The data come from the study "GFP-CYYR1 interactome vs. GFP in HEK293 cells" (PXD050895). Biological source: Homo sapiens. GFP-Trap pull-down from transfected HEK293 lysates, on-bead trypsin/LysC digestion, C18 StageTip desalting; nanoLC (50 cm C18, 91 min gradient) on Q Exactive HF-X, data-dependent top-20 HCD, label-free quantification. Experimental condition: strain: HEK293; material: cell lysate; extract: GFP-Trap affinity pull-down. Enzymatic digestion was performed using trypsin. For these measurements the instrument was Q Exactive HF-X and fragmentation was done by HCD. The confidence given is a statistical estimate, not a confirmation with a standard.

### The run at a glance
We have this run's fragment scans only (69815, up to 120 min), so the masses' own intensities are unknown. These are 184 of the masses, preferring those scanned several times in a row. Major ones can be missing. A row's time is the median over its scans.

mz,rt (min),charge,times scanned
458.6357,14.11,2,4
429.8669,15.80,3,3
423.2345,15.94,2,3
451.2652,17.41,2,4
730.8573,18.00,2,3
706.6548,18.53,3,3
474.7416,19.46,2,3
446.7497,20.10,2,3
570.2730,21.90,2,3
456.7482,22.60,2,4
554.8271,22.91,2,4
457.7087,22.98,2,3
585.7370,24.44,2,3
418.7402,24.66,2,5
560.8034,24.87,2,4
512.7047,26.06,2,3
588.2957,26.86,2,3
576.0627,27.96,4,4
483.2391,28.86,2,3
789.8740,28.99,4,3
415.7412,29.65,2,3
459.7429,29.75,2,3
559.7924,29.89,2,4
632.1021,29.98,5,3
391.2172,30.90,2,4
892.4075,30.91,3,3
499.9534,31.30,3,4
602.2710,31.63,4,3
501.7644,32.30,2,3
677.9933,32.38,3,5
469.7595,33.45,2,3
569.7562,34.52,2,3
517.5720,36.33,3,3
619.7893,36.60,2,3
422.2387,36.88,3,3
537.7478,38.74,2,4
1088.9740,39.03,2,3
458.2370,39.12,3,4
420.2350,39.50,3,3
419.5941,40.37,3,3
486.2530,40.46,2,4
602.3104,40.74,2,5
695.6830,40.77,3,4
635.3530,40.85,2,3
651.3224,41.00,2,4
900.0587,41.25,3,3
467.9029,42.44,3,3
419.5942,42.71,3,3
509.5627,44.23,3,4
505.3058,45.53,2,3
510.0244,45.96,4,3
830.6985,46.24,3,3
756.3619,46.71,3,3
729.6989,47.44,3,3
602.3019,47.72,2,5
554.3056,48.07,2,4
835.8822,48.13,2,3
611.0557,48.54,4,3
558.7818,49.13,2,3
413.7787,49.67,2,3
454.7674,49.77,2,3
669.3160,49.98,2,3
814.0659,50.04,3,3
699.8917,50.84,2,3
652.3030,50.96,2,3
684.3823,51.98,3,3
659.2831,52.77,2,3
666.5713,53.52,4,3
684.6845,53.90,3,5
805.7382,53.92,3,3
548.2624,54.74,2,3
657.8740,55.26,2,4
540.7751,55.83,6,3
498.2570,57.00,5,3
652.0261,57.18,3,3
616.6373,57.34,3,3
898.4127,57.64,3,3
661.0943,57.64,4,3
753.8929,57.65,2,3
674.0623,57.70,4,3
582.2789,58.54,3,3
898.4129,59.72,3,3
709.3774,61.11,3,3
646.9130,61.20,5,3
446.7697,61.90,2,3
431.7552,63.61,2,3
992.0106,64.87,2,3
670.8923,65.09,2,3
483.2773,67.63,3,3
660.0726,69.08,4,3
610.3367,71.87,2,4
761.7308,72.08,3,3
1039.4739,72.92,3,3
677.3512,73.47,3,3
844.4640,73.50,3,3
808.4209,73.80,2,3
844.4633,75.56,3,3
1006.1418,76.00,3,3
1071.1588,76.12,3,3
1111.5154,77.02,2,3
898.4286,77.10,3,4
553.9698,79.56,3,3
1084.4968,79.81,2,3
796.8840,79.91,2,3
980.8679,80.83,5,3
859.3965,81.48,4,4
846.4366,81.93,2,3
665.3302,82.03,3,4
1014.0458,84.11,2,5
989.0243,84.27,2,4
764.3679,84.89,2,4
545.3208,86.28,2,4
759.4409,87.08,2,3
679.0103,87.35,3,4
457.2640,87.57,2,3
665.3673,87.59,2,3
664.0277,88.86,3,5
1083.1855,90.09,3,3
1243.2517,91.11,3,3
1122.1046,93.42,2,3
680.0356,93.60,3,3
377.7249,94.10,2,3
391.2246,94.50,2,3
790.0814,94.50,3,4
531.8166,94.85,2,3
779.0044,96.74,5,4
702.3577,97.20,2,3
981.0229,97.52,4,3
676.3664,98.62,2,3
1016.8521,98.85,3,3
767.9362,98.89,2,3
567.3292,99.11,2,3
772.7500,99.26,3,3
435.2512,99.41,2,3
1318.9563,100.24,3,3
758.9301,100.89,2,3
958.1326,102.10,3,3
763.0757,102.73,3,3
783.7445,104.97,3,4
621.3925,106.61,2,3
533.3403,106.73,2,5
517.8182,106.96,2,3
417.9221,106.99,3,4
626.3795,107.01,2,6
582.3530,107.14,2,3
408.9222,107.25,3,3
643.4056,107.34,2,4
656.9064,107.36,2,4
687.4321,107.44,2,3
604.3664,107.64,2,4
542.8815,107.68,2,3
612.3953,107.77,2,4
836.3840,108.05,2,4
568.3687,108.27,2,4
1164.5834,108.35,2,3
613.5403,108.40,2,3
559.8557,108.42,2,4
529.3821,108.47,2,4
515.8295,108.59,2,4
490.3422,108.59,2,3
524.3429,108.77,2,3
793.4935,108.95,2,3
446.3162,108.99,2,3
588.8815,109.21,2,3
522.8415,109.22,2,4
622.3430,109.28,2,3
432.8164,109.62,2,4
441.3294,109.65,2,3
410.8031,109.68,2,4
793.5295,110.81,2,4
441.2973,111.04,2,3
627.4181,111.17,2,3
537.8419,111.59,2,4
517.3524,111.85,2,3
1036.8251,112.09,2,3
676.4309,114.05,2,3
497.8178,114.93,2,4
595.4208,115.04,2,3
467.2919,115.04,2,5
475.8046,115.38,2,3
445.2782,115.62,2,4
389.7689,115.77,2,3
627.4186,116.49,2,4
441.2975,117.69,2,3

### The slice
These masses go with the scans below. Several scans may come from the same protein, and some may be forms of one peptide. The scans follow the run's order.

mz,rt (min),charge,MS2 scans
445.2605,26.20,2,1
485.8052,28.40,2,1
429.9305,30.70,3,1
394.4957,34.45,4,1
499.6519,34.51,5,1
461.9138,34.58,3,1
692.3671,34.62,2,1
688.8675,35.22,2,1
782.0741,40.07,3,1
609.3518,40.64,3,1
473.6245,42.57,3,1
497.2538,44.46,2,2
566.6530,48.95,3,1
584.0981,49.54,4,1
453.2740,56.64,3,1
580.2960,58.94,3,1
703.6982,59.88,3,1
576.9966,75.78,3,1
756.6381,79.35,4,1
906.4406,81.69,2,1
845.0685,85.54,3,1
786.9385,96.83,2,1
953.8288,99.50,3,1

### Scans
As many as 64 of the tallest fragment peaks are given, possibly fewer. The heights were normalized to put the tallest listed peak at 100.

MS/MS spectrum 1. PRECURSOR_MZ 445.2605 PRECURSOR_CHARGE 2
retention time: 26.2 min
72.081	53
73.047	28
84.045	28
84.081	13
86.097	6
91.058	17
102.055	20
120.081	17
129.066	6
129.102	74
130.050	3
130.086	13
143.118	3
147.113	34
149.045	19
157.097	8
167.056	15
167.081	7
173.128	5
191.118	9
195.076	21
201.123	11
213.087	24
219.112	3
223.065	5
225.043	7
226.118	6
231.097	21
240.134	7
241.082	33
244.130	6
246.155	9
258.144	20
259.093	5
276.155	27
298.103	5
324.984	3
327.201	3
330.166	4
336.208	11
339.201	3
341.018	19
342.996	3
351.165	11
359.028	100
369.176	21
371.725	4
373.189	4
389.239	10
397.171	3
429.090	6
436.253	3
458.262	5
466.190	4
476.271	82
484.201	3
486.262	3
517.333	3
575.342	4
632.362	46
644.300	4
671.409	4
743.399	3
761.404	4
What it could be:
- ERSLKEK (prob. 35%)
- QPFIKEK (prob. 20%)
- RTGVSLEK (prob. 10%)
Annotated peaks (best match): 147.113 (y1), 276.155 (y2), 517.333 (y4), 373.189 (b3), 486.262 (b4), 743.399 (b6), 129.102 (y1-H2O), 130.086 (y1-NH3), 258.144 (y2-H2O), 371.725 (y6-H2O 2+), 102.055 (a1), 436.253 (prec-H2O 2+), 84.045 (imm E-H2O), 84.081 (imm K-NH3), 86.097 (imm L/I)

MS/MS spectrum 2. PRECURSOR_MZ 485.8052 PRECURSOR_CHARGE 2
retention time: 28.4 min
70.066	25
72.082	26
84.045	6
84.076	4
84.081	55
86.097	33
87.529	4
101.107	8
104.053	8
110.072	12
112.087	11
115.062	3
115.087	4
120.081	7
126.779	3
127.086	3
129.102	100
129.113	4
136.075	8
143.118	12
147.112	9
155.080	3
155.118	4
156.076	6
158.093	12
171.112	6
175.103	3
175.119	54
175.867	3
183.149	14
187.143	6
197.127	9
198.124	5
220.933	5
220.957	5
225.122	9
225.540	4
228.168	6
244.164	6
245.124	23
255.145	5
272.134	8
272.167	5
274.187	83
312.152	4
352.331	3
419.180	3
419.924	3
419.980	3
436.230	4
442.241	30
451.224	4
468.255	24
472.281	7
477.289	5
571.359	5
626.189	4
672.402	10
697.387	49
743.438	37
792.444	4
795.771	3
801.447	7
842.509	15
What it could be: no reliable match

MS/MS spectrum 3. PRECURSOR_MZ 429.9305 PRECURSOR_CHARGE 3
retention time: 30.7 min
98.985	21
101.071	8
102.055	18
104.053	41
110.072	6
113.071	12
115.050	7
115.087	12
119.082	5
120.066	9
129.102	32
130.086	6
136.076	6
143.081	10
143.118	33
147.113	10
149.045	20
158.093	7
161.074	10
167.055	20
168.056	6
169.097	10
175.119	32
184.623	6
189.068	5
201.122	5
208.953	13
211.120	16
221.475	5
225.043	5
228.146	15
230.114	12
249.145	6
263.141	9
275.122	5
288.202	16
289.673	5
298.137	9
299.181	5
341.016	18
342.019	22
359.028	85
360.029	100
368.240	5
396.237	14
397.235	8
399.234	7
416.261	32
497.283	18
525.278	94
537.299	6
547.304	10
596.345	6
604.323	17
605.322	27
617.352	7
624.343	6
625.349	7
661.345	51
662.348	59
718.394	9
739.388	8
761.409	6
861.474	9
What it could be:
- GIKKPFTEVIR (prob. 90%)
Protein: Alanine aminotransferase 2 (GPT2, Q8TD30)
Annotated peaks: 175.119 (y1), 288.202 (y2), 617.352 (y5), 861.474 (y7), 158.093 (y1-NH3), 143.118 (a2), 102.055 (imm E)

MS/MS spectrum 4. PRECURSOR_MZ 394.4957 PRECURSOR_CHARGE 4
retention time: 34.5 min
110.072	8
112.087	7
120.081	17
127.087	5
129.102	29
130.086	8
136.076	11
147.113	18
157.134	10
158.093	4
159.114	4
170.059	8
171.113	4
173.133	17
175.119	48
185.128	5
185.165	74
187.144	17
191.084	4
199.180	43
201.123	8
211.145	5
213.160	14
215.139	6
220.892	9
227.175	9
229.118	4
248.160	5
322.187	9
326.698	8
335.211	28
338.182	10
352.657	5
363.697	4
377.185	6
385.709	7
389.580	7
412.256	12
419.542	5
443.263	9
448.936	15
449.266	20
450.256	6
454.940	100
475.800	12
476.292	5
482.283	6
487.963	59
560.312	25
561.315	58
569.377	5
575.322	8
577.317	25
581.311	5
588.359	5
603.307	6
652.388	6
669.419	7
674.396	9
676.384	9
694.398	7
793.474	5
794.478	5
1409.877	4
What it could be:
- LVQQRPALPGLARR (prob. 99%)
Protein: HEAT repeat-containing protein 3 (HEATR3, Q7Z4Q2)
Annotated peaks: 175.119 (y1), 669.419 (y6), 335.211 (y6 2+), 475.800 (y9 2+), 412.256 (y11 3+), 454.940 (y12 3+), 487.963 (y13 3+), 213.160 (b2), 793.474 (b7), 158.093 (y1-NH3), 652.388 (y6-NH3), 326.698 (y6-NH3 2+), 185.165 (a2), 157.134 (int(AL-CO)), 171.113 (int(GL)), 185.128 (int(AL)), 211.145 (int(LP)), 112.087 (imm R-NH3)

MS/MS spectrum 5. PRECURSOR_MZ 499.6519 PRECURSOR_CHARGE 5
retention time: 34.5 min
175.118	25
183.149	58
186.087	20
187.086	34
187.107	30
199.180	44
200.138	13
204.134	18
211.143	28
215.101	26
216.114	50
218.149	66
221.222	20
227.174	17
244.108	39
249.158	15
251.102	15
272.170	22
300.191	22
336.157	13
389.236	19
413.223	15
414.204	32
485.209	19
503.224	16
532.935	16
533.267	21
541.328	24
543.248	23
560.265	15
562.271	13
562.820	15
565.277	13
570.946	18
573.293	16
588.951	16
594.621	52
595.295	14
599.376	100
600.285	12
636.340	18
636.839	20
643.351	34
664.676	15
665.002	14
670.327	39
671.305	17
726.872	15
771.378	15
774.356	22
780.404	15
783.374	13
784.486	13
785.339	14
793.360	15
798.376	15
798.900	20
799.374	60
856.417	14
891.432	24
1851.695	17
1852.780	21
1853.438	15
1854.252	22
What it could be: no reliable match

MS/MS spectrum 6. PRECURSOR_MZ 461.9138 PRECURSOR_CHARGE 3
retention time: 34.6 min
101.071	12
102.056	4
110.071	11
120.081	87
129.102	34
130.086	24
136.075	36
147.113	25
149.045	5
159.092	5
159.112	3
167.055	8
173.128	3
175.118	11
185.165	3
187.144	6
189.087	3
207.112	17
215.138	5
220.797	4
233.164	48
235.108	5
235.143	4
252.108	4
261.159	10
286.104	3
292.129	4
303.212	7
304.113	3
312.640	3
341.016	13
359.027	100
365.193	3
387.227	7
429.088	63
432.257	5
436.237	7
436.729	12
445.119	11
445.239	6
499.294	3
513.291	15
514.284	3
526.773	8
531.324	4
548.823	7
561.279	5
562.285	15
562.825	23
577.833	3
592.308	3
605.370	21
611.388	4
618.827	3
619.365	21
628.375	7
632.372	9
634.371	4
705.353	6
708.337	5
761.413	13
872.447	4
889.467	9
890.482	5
What it could be:
- FIAYQETVEKR (prob. 99%)
Protein: HEAT repeat-containing protein 3 (HEATR3, Q7Z4Q2)
Annotated peaks: 175.118 (y1), 303.212 (y2), 432.257 (y3), 531.324 (y4), 632.372 (y5), 761.413 (y6), 889.467 (y7), 445.239 (y7 2+), 526.773 (y8 2+), 562.285 (y9 2+), 618.827 (y10 2+), 261.159 (b2), 872.447 (y7-NH3), 436.237 (y7-H2O 2+), 436.729 (y7-NH3 2+), 233.164 (a2), 101.071 (imm Q), 102.056 (imm E), 120.081 (imm F), 136.075 (imm Y)

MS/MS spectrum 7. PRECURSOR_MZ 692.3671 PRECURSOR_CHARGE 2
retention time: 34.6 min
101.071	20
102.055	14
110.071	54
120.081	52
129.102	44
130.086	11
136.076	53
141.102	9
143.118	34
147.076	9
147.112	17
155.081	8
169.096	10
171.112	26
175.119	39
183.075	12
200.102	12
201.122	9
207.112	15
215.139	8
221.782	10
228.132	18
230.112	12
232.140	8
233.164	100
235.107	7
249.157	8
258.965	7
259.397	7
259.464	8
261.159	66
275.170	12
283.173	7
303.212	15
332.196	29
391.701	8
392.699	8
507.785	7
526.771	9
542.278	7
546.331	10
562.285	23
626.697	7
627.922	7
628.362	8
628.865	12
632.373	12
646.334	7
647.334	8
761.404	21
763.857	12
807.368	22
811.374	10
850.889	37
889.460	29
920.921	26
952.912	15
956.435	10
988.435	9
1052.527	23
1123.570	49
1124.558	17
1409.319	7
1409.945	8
The same neutral mass as scan 6, in a different charge state and at about the same time. Shared peaks include that scan's b2, y1, y2, y5, y6, y7, y8 2+ and y9 2+.
What it could be:
- FIAYQETVEKR (prob. 99%)
Protein: HEAT repeat-containing protein 3 (HEATR3, Q7Z4Q2)
Annotated peaks: 175.119 (y1), 303.212 (y2), 632.373 (y5), 761.404 (y6), 889.460 (y7), 1052.527 (y8), 526.771 (y8 2+), 1123.570 (y9), 562.285 (y9 2+), 261.159 (b2), 332.196 (b3), 233.164 (a2), 201.122 (int(TV)), 207.112 (int(AY-CO)), 235.107 (int(AY)), 101.071 (imm Q), 102.055 (imm E), 120.081 (imm F), 136.076 (imm Y)

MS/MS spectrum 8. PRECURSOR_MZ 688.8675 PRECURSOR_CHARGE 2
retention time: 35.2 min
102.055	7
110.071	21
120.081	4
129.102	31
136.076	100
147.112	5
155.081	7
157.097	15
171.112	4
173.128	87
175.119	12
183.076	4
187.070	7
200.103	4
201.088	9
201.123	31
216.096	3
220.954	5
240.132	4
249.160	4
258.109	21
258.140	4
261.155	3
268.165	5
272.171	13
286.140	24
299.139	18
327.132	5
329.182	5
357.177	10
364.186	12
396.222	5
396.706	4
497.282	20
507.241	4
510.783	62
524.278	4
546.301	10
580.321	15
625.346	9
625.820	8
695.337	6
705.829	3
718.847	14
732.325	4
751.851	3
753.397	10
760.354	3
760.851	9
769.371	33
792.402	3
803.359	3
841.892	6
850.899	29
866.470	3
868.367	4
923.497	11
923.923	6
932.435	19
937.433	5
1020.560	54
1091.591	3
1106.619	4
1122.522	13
What it could be:
- VGEAPGLQQPQPR (prob. 99%)
Protein: Tyrosine-protein kinase ABL2 (ABL2, P42684)
Annotated peaks: 175.119 (y1), 272.171 (y2), 497.282 (y4), 625.346 (y5), 753.397 (y6), 923.497 (y8), 1020.560 (y9), 510.783 (y9 2+), 1091.591 (y10), 546.301 (y10 2+), 157.097 (b2), 286.140 (b3), 357.177 (b4), 129.102 (a2), 329.182 (a4), 258.109 (int(GEA)), 268.165 (int(PGL)), 396.222 (int(PGLQ)), 102.055 (imm E)

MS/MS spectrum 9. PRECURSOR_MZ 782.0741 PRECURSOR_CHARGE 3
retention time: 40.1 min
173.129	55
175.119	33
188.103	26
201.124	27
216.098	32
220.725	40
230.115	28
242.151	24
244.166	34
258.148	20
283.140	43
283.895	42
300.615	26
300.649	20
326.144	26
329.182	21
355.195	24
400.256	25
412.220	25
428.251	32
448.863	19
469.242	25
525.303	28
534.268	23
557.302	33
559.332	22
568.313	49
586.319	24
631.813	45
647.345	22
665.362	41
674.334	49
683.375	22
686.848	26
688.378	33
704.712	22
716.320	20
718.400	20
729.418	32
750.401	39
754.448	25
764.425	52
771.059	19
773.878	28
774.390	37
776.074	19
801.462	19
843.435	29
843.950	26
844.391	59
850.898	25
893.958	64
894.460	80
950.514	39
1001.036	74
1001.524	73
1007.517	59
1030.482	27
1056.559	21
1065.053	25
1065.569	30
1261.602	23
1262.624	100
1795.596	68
What it could be:
- NTQTLTADVKDNEIIEQQRK (prob. 90%)
Protein: Centromere-associated protein E (CENPE, Q02224)
Annotated peaks: 559.332 (y4), 688.378 (y5), 801.462 (y6), 750.401 (y12 2+), 843.435 (y14 2+), 893.958 (y15 2+), 950.514 (y16 2+), 1001.036 (y17 2+), 1065.053 (y18 2+), 216.098 (b2), 1056.559 (y18-NH3 2+), 326.144 (b3-H2O), 188.103 (a2), 776.074 (prec-H2O 3+), 894.460 (y15 2+ isotope)

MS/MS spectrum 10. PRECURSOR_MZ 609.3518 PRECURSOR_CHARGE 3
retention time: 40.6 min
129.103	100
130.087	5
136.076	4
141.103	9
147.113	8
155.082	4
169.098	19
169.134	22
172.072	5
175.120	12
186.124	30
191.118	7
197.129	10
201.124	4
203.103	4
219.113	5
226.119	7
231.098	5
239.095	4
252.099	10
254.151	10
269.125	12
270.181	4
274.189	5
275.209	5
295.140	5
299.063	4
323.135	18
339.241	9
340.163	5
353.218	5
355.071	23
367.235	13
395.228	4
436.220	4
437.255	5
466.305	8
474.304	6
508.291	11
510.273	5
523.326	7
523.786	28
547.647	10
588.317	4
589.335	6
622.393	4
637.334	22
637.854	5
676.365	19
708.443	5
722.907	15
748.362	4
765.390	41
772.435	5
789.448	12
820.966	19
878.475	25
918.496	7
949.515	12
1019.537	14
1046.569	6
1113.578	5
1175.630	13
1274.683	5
What it could be:
- GKPVGLVGVTELSDAQKK (prob. 99%)
Protein: SURP and G-patch domain-containing protein 1 (SUGP1, Q8IWZ8)
Annotated peaks: 147.113 (y1), 275.209 (y2), 474.304 (y4), 589.335 (y5), 676.365 (y6), 789.448 (y7), 395.228 (y7 2+), 918.496 (y8), 1019.537 (y9), 510.273 (y9 2+), 1175.630 (y11), 588.317 (y11 2+), 637.854 (y12 2+), 722.907 (y14 2+), 772.435 (y15 2+), 820.966 (y16 2+), 547.647 (y16 3+), 186.124 (b2), 708.443 (b8), 129.103 (y1-H2O), 130.087 (y1-NH3), 169.098 (b2-NH3), 254.151 (int(PVG)), 270.181 (int(VGL)), 367.235 (int(PVGL)), 466.305 (int(PVGLV)), 523.326 (int(PVGLVG))
Probable co-eluting peptide: NGPALQEAYVR/2 at m/z 609.32, with 172.072 (b2), 175.120 (y1), 269.125 (b3), 274.189 (y2), 340.163 (b4), 437.255 (y3), 508.291 (y4), 637.334 (y5), 765.390 (y6), 878.475 (y7), 949.515 (y8), 1046.569 (y9)

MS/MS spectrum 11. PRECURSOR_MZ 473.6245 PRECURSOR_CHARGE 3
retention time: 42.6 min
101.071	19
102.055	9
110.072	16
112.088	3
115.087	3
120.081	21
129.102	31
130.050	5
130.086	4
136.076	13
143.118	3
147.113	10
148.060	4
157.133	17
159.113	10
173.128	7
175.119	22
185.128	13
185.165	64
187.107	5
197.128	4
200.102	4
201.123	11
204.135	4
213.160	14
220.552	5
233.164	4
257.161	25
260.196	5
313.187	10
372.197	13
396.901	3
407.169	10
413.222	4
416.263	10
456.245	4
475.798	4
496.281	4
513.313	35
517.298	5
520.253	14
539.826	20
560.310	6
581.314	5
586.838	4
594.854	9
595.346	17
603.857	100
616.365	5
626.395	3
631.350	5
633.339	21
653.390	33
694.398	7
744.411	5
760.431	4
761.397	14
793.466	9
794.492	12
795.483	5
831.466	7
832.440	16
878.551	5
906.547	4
Compared with scan 4, the neutral mass is about 156.10 Da lighter. Shared peaks include scan 4's b2, b7 and y1. Shifted by that mass, divided by the ion's charge: scan 4's y6 to 513.313 (y5 here), y6 2+ to 257.161 (y5 2+ here).
What it could be:
- LVQQRPALPGLAR (prob. 99%)
Protein: HEAT repeat-containing protein 3 (HEATR3, Q7Z4Q2)
Annotated peaks: 175.119 (y1), 416.263 (y4), 513.313 (y5), 257.161 (y5 2+), 626.395 (y6), 794.492 (y8), 475.798 (y9 2+), 539.826 (y10 2+), 603.857 (y11 2+), 653.390 (y12 2+), 213.160 (b2), 793.466 (b7), 906.547 (b8), 496.281 (y5-NH3), 595.346 (y11-NH3 2+), 185.165 (a2), 878.551 (a8), 157.133 (int(AL-CO)), 185.128 (int(AL)), 413.222 (int(QQR)), 101.071 (imm Q), 112.088 (imm R-NH3)

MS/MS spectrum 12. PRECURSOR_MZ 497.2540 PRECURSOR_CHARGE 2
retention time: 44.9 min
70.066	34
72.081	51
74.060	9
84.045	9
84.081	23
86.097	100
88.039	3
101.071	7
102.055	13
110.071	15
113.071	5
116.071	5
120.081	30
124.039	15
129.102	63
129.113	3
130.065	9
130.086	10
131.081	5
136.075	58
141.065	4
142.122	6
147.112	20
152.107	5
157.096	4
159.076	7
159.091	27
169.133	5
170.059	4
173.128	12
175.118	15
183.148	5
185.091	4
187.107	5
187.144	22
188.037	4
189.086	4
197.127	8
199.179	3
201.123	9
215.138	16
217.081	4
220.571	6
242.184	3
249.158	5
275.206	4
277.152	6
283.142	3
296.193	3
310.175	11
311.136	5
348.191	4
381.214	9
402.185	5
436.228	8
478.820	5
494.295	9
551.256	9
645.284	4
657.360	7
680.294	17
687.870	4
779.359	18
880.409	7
What it could be:
- LTVEDFNR (prob. 99%)
Protein: TAF6-like RNA polymerase II p300/CBP-associated factor-associated factor 65 kDa subunit 6L (TAF6L, Q9Y6J9)
Annotated peaks: 175.118 (y1), 436.228 (y3), 551.256 (y4), 680.294 (y5), 779.359 (y6), 880.409 (y7), 215.138 (b2), 197.127 (b2-H2O), 296.193 (b3-H2O), 187.144 (a2), 72.081 (imm V), 74.060 (imm T), 84.045 (imm E-H2O), 86.097 (imm L/I), 88.039 (imm D), 102.055 (imm E), 120.081 (imm F), 129.113 (imm R)
Probable co-eluting peptide: ASKENDWYLAYK/3 at m/z 496.58, with 147.112 (y1), 159.076 (b2), 310.175 (y2), 381.214 (y3), 494.295 (y4), 645.284 (b6), 657.360 (y5)

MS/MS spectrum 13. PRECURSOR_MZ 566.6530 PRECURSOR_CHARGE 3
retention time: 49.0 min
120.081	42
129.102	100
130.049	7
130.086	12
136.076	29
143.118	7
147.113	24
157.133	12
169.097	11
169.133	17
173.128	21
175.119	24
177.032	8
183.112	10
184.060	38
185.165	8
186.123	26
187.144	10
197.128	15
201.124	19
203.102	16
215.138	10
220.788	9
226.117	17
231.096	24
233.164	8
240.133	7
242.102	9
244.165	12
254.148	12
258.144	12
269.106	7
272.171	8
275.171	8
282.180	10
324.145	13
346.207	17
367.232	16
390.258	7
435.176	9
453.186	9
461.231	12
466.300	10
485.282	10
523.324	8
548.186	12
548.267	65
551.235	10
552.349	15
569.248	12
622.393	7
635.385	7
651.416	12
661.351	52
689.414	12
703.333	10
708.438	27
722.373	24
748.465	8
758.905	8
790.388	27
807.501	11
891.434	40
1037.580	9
Relative to scan 10, this peptide measures about 128.10 Da lighter. The peaks in common include that scan's b2, b8 and y1. Moved by the same mass: scan 10's y4 to 346.207 (y3 here), y5 to 461.231 (y4 here), y6 to 548.267 (y5 here), y7 to 661.351 (y6 here), y8 to 790.388 (y7 here).
What it could be:
- GKPVGLVGVTELSDAQK (prob. 99%)
Protein: SURP and G-patch domain-containing protein 1 (SUGP1, Q8IWZ8)
Annotated peaks: 147.113 (y1), 275.171 (y2), 346.207 (y3), 461.231 (y4), 548.267 (y5), 661.351 (y6), 790.388 (y7), 891.434 (y8), 186.123 (b2), 552.349 (b6), 651.416 (b7), 708.438 (b8), 807.501 (b9), 1037.580 (b11), 129.102 (y1-H2O), 130.086 (y1-NH3), 258.144 (y2-NH3), 169.097 (b2-NH3), 183.112 (b4-NH3 2+), 254.148 (int(PVG)), 367.232 (int(PVGL)), 466.300 (int(PVGLV)), 523.324 (int(PVGLVG))

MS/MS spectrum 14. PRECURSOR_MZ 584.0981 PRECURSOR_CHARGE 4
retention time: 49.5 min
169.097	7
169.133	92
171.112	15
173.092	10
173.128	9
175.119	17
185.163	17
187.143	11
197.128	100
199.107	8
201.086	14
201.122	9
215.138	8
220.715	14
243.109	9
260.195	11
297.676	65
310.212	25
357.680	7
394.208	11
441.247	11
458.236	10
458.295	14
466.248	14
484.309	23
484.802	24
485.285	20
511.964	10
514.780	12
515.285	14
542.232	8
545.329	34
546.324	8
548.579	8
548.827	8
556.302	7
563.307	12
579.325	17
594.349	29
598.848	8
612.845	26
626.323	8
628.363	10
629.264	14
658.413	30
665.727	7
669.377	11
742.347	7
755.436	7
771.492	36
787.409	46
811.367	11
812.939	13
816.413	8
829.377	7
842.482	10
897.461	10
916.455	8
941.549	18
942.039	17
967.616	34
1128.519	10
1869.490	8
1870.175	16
What it could be:
- AAPVLPTTHNHKVPVLISPTLK (prob. 90%)
Protein: Tyrosine-protein kinase ABL2 (ABL2, P42684)
Annotated peaks: 260.195 (y2), 458.295 (y4), 545.329 (y5), 658.413 (y6), 771.492 (y7), 967.616 (y9), 484.309 (y9 2+), 941.549 (y17 2+), 665.727 (y18 3+), 548.579 (y20 4+), 548.827 (y20 4+ isotope)

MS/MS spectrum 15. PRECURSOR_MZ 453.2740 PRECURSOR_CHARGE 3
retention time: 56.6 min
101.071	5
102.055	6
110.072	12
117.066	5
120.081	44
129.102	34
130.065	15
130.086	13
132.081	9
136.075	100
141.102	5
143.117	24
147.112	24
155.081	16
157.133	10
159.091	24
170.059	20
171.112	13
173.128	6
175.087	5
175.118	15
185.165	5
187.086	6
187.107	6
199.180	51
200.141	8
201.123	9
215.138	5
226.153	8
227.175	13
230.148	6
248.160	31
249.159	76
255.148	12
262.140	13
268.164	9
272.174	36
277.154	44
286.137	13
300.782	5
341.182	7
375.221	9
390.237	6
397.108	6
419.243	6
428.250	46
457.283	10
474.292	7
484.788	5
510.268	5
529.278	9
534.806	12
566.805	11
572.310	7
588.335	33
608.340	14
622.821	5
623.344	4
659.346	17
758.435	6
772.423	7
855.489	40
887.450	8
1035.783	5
What it could be:
- LYIIPGIPKDTK (prob. 99%)
Protein: m7GpppN-mRNA hydrolase (DCP2, Q8IU60)
Annotated peaks: 147.112 (y1), 248.160 (y2), 588.335 (y5), 758.435 (y7), 855.489 (y8), 428.250 (y8 2+), 484.788 (y9 2+), 277.154 (b2), 390.237 (b3), 129.102 (y1-H2O), 130.086 (y1-NH3), 230.148 (y2-H2O), 419.243 (y8-H2O 2+), 249.159 (a2), 143.117 (int(GI-CO)), 155.081 (int(PG)), 171.112 (int(GI)), 199.180 (int(II-CO)), 226.153 (int(PK)), 227.175 (int(II)), 268.164 (int(IPG)), 341.182 (int(PKD)), 608.340 (int(PGIPKD)), 136.075 (imm Y)

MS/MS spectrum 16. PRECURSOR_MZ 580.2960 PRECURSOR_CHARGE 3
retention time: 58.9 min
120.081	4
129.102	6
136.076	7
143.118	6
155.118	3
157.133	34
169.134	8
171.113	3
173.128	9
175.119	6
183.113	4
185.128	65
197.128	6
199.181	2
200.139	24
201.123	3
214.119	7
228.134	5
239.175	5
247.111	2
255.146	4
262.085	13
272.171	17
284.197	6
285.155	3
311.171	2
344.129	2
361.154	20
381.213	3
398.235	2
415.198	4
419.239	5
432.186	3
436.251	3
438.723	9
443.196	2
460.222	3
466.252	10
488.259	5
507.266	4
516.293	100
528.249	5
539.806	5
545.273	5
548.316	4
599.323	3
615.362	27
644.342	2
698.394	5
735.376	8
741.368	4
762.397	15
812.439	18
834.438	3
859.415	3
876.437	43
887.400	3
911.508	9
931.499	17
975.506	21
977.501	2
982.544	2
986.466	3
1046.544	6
What it could be:
- ALRPDMGYNTLANFR (prob. 90%)
Protein: Serine/threonine-protein kinase Nek7 (NEK7, Q8TDX7)
Annotated peaks: 175.119 (y1), 507.266 (y4), 185.128 (b2), 741.368 (b7), 887.400 (b8-NH3), 157.133 (a2), 120.081 (imm F), 136.076 (imm Y)

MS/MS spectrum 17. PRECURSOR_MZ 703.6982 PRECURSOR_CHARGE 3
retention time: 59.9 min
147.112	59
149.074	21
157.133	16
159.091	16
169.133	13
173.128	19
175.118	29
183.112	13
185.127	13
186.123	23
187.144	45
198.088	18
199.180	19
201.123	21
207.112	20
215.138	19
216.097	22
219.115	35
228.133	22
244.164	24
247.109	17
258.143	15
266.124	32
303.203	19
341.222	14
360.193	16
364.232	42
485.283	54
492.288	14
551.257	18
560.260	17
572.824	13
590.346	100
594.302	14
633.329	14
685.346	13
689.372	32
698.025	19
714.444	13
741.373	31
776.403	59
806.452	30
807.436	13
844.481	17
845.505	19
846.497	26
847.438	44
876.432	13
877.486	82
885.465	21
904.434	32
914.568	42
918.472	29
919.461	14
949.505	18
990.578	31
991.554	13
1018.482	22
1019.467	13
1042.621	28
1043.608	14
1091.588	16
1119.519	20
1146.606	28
Against scan 16, this peptide measures about 370.21 Da heavier. Recurring here: scan 16's b2 and b7. Moved by the same mass: that scan's y4 to 877.486 (y7 here).
What it could be:
- ALRPDMGYNTLANFRIEK (prob. 90%)
Protein: Serine/threonine-protein kinase Nek7 (NEK7, Q8TDX7)
Annotated peaks: 147.112 (y1), 806.452 (y6), 877.486 (y7), 990.578 (y8), 185.127 (b2), 741.373 (b7), 904.434 (b8), 1018.482 (b9), 1119.519 (b10), 560.260 (b10 2+), 258.143 (y2-H2O), 876.432 (y15-NH3 2+), 551.257 (b10-H2O 2+), 157.133 (a2), 698.025 (prec-NH3 3+)

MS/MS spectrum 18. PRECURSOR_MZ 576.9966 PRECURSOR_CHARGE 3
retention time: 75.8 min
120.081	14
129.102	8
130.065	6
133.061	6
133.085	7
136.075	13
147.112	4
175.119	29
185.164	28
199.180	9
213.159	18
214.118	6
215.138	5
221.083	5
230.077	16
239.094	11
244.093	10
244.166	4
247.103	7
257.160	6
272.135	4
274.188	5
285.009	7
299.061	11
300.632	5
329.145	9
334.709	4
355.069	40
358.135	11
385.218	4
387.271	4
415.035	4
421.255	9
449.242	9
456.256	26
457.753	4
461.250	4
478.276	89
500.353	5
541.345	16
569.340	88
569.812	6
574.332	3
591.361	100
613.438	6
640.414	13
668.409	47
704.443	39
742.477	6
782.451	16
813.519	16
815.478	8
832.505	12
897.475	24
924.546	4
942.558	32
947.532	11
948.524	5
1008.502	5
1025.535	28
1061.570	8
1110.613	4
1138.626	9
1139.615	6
What it could be:
- RDLALVNDQLLGFVR (prob. 99%)
Protein: Sister chromatid cohesion protein PDS5 homolog A (PDS5A, Q29RF7)
Annotated peaks: 175.119 (y1), 274.188 (y2), 421.255 (y3), 478.276 (y4), 591.361 (y5), 704.443 (y6), 832.505 (y7), 947.532 (y8), 1061.570 (y9), 272.135 (b2), 385.218 (b3), 456.256 (b4), 569.340 (b5), 668.409 (b6), 334.709 (b6 2+), 782.451 (b7), 897.475 (b8), 449.242 (b8 2+), 1025.535 (b9), 1138.626 (b10), 569.812 (b10 2+), 257.160 (y2-NH3), 461.250 (y4-NH3), 574.332 (y5-NH3), 815.478 (y7-NH3), 1008.502 (b9-NH3), 541.345 (a5), 640.414 (a6), 214.118 (int(VN)), 230.077 (int(ND)), 244.093 (int(DQ)), 329.145 (int(VND)), 358.135 (int(NDQ)), 120.081 (imm F)
Probable co-eluting peptide: VLEAELLVLR/2 at m/z 577.86, with 213.159 (b2), 387.271 (y3), 500.353 (y4), 613.438 (y5), 742.477 (y6), 813.519 (y7), 942.558 (y8)

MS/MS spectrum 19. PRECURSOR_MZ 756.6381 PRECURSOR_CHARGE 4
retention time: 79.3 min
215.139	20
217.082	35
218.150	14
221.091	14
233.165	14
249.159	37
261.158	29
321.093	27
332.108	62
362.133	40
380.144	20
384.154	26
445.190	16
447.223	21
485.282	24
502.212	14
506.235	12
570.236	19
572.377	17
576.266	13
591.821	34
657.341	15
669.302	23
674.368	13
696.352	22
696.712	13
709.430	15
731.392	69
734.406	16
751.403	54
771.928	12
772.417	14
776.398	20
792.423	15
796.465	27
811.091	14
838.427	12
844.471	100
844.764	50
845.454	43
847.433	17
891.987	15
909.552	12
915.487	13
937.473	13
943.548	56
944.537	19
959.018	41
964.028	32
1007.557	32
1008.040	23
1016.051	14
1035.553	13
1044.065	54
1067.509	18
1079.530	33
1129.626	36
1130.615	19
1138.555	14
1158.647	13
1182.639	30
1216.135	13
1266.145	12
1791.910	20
What it could be:
- ESYITDDIGISTWKEQTFLSHGALLAK (prob. 99%)
Protein: All trans-polyprenyl-diphosphate synthase PDSS2 (PDSS2, Q86YH6)
Annotated peaks: 218.150 (y2), 572.377 (y6), 709.430 (y7), 796.465 (y8), 909.552 (y9), 771.928 (y14 2+), 915.487 (y16 2+), 959.018 (y17 2+), 1044.065 (y19 2+), 772.417 (y21 3+), 1266.145 (y23 2+), 217.082 (b2), 380.144 (b3), 1035.553 (y19-NH3 2+), 362.133 (b3-H2O), 576.266 (b5-H2O), 332.108 (int(TDD)), 445.190 (int(ITDD))

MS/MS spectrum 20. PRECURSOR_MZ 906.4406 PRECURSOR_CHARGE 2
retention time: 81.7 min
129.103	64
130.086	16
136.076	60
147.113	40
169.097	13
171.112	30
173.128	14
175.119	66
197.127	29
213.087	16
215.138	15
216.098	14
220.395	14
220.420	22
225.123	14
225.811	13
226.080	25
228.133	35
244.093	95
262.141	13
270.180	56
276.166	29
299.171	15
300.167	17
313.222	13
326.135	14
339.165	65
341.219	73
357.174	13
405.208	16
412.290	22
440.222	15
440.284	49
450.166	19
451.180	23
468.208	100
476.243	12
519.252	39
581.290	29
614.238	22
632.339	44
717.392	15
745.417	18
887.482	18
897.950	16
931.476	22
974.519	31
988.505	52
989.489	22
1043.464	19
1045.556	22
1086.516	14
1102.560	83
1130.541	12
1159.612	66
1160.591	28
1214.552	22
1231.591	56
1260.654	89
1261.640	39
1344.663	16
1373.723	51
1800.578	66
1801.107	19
What it could be:
- [Gln->pyro-Glu]-QINELENGGEILNETR (prob. 99%)
Protein: Glutamyl-tRNA(Gln) amidotransferase subunit B, mitochondrial (GATB, O75879)
Annotated peaks: 175.119 (y1), 276.166 (y2), 405.208 (y3), 519.252 (y4), 632.339 (y5), 745.417 (y6), 931.476 (y8), 988.505 (y9), 1102.560 (y10), 1231.591 (y11), 1344.663 (y12), 225.123 (b2), 339.165 (b3), 468.208 (b4), 581.290 (b5), 1214.552 (y11-NH3), 451.180 (b4-NH3), 197.127 (a2), 226.080 (int(GGE-H2O)), 244.093 (int(GGE)), 357.174 (int(INE))
Probable co-eluting peptide: GLVAVITGGASGLGLATAER/2 at m/z 907.01, with 171.112 (b2), 270.180 (b3), 341.219 (b4), 440.284 (b5), 476.243 (y4), 717.392 (y7), 974.519 (y10), 1045.556 (y11), 1260.654 (y14)

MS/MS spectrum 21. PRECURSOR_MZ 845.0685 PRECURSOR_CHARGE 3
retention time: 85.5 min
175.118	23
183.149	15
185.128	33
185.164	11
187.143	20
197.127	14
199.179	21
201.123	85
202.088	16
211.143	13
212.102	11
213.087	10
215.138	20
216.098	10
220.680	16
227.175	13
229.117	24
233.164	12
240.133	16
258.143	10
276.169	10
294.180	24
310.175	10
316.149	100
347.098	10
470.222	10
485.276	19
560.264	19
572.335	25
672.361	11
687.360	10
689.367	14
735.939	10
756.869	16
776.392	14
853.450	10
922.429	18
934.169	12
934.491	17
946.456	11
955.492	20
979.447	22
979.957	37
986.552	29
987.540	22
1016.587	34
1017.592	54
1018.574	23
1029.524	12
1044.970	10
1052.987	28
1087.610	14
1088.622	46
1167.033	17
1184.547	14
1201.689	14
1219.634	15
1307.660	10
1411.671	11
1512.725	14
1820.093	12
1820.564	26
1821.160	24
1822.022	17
What it could be:
- SLDLFNCEVTNLNDYRENVFK (prob. 99%)
Protein: Acidic leucine-rich nuclear phosphoprotein 32 family member A (ANP32A, P39687)
Annotated peaks: 294.180 (y2), 197.127 (y3 2+), 955.492 (y7), 1184.547 (y9), 1411.671 (y11), 1512.725 (y12), 756.869 (y12 2+), 922.429 (y15 2+), 979.447 (y16 2+), 1052.987 (y17 2+), 1167.033 (y19 2+), 201.123 (b2), 316.149 (b3), 276.169 (y2-H2O), 347.098 (int(NCE))

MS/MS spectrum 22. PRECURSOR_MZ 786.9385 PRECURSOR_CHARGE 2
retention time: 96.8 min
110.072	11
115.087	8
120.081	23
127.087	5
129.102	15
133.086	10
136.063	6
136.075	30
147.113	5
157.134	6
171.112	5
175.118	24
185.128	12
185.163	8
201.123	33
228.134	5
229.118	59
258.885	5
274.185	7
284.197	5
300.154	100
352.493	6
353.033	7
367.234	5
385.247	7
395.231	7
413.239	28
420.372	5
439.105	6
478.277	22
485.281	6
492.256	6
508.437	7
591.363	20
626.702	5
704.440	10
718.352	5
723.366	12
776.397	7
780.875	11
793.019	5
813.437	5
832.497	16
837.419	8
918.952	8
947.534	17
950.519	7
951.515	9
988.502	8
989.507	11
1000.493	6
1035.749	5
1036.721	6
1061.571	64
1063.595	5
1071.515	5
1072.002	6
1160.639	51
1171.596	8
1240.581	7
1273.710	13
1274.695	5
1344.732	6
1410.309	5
Against scan 18, this peptide measures about 156.11 Da lighter. Recurring here: that scan's y1, y2, y4, y5, y6, y7, y8 and y9. Shifted by that mass: scan 18's b3 to 229.118 (b2 here), b4 to 300.154 (b3 here), b5 to 413.239 (b4 here).
What it could be:
- DLALVNDQLLGFVR (prob. 99%)
Protein: Sister chromatid cohesion protein PDS5 homolog A (PDS5A, Q29RF7)
Annotated peaks: 175.118 (y1), 274.185 (y2), 478.277 (y4), 591.363 (y5), 704.440 (y6), 832.497 (y7), 947.534 (y8), 1061.571 (y9), 1160.639 (y10), 1273.710 (y11), 229.118 (b2), 300.154 (b3), 413.239 (b4), 395.231 (b4-H2O), 723.366 (b7-H2O), 201.123 (a2), 157.134 (int(LA-CO)), 171.112 (int(LG)), 185.128 (int(LA)), 284.197 (int(ALV)), 120.081 (imm F)

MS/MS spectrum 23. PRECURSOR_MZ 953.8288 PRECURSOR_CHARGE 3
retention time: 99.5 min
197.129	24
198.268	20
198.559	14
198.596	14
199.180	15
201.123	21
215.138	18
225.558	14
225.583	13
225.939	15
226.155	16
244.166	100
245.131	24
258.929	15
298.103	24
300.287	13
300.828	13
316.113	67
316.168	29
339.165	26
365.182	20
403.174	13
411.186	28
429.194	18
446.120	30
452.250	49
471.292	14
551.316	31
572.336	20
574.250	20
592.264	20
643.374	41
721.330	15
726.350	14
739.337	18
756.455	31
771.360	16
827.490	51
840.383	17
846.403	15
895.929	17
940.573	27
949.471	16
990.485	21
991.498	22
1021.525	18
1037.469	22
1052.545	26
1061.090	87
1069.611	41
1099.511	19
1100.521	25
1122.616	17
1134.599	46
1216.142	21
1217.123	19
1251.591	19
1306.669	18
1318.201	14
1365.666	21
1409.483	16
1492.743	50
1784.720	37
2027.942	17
What it could be:
- EGELYFPEDREVNLVELALATNIPK (prob. 99%)
Protein: TAF6-like RNA polymerase II p300/CBP-associated factor-associated factor 65 kDa subunit 6L (TAF6L, Q9Y6J9)
Annotated peaks: 244.166 (y2), 471.292 (y4), 572.336 (y5), 643.374 (y6), 756.455 (y7), 827.490 (y8), 940.573 (y9), 1069.611 (y10), 1061.090 (y19 2+), 1134.599 (y20 2+), 1216.142 (y21 2+), 316.113 (b3), 429.194 (b4), 592.264 (b5), 739.337 (b6), 846.403 (b14 2+), 895.929 (b15 2+), 226.155 (y2-H2O), 298.103 (b3-H2O), 411.186 (b4-H2O), 574.250 (b5-H2O), 721.330 (b6-H2O)

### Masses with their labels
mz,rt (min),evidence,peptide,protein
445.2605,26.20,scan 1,ERSLKEK (only a guess),-
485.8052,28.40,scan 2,not assigned,-
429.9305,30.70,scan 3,GIKKPFTEVIR,GPT2
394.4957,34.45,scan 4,LVQQRPALPGLARR,HEATR3
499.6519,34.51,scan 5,not assigned,-
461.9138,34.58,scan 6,FIAYQETVEKR,HEATR3
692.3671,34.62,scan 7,FIAYQETVEKR,HEATR3
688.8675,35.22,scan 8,VGEAPGLQQPQPR,ABL2
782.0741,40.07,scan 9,NTQTLTADVKDNEIIEQQRK,CENPE
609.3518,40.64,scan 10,GKPVGLVGVTELSDAQKK,SUGP1
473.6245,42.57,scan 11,LVQQRPALPGLAR,HEATR3
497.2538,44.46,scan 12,LTVEDFNR,TAF6L
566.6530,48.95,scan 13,GKPVGLVGVTELSDAQK,SUGP1
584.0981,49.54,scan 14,AAPVLPTTHNHKVPVLISPTLK,ABL2
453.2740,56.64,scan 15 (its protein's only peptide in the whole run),LYIIPGIPKDTK,DCP2 (rests on one peptide)
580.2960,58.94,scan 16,ALRPDMGYNTLANFR,NEK7
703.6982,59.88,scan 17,ALRPDMGYNTLANFRIEK,NEK7
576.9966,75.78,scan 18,RDLALVNDQLLGFVR,PDS5A
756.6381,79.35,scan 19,ESYITDDIGISTWKEQTFLSHGALLAK,PDSS2
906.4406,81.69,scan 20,[Gln->pyro-Glu]-QINELENGGEILNETR,GATB
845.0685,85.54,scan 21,SLDLFNCEVTNLNDYRENVFK,ANP32A
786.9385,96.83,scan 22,DLALVNDQLLGFVR,PDS5A
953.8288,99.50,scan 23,EGELYFPEDREVNLVELALATNIPK,TAF6L

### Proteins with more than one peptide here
- Scans 4, 6, 7 and 11: 3 peptides of HEAT repeat-containing protein 3 (HEATR3, Q7Z4Q2). These scans cover residues 65-78 and 667-677 of its 680 residues.
- Scans 8 and 14: 2 peptides of Tyrosine-protein kinase ABL2 (ABL2, P42684). These scans cover residues 8-20 and 919-940 of its 1182 residues.
- Scans 10 and 13: 2 peptides of SURP and G-patch domain-containing protein 1 (SUGP1, Q8IWZ8). These scans cover residues 426-443 of its 645 residues.
- Scans 12 and 23: 2 peptides of TAF6-like RNA polymerase II p300/CBP-associated factor-associated factor 65 kDa subunit 6L (TAF6L, Q9Y6J9). These scans cover residues 63-70 and 96-120 of its 622 residues.
- Scans 16 and 17: 2 peptides of Serine/threonine-protein kinase Nek7 (NEK7, Q8TDX7). These scans cover residues 21-38 of its 302 residues.
- Scans 18 and 22: 2 peptides of Sister chromatid cohesion protein PDS5 homolog A (PDS5A, Q29RF7). These scans cover residues 390-404 of its 1337 residues.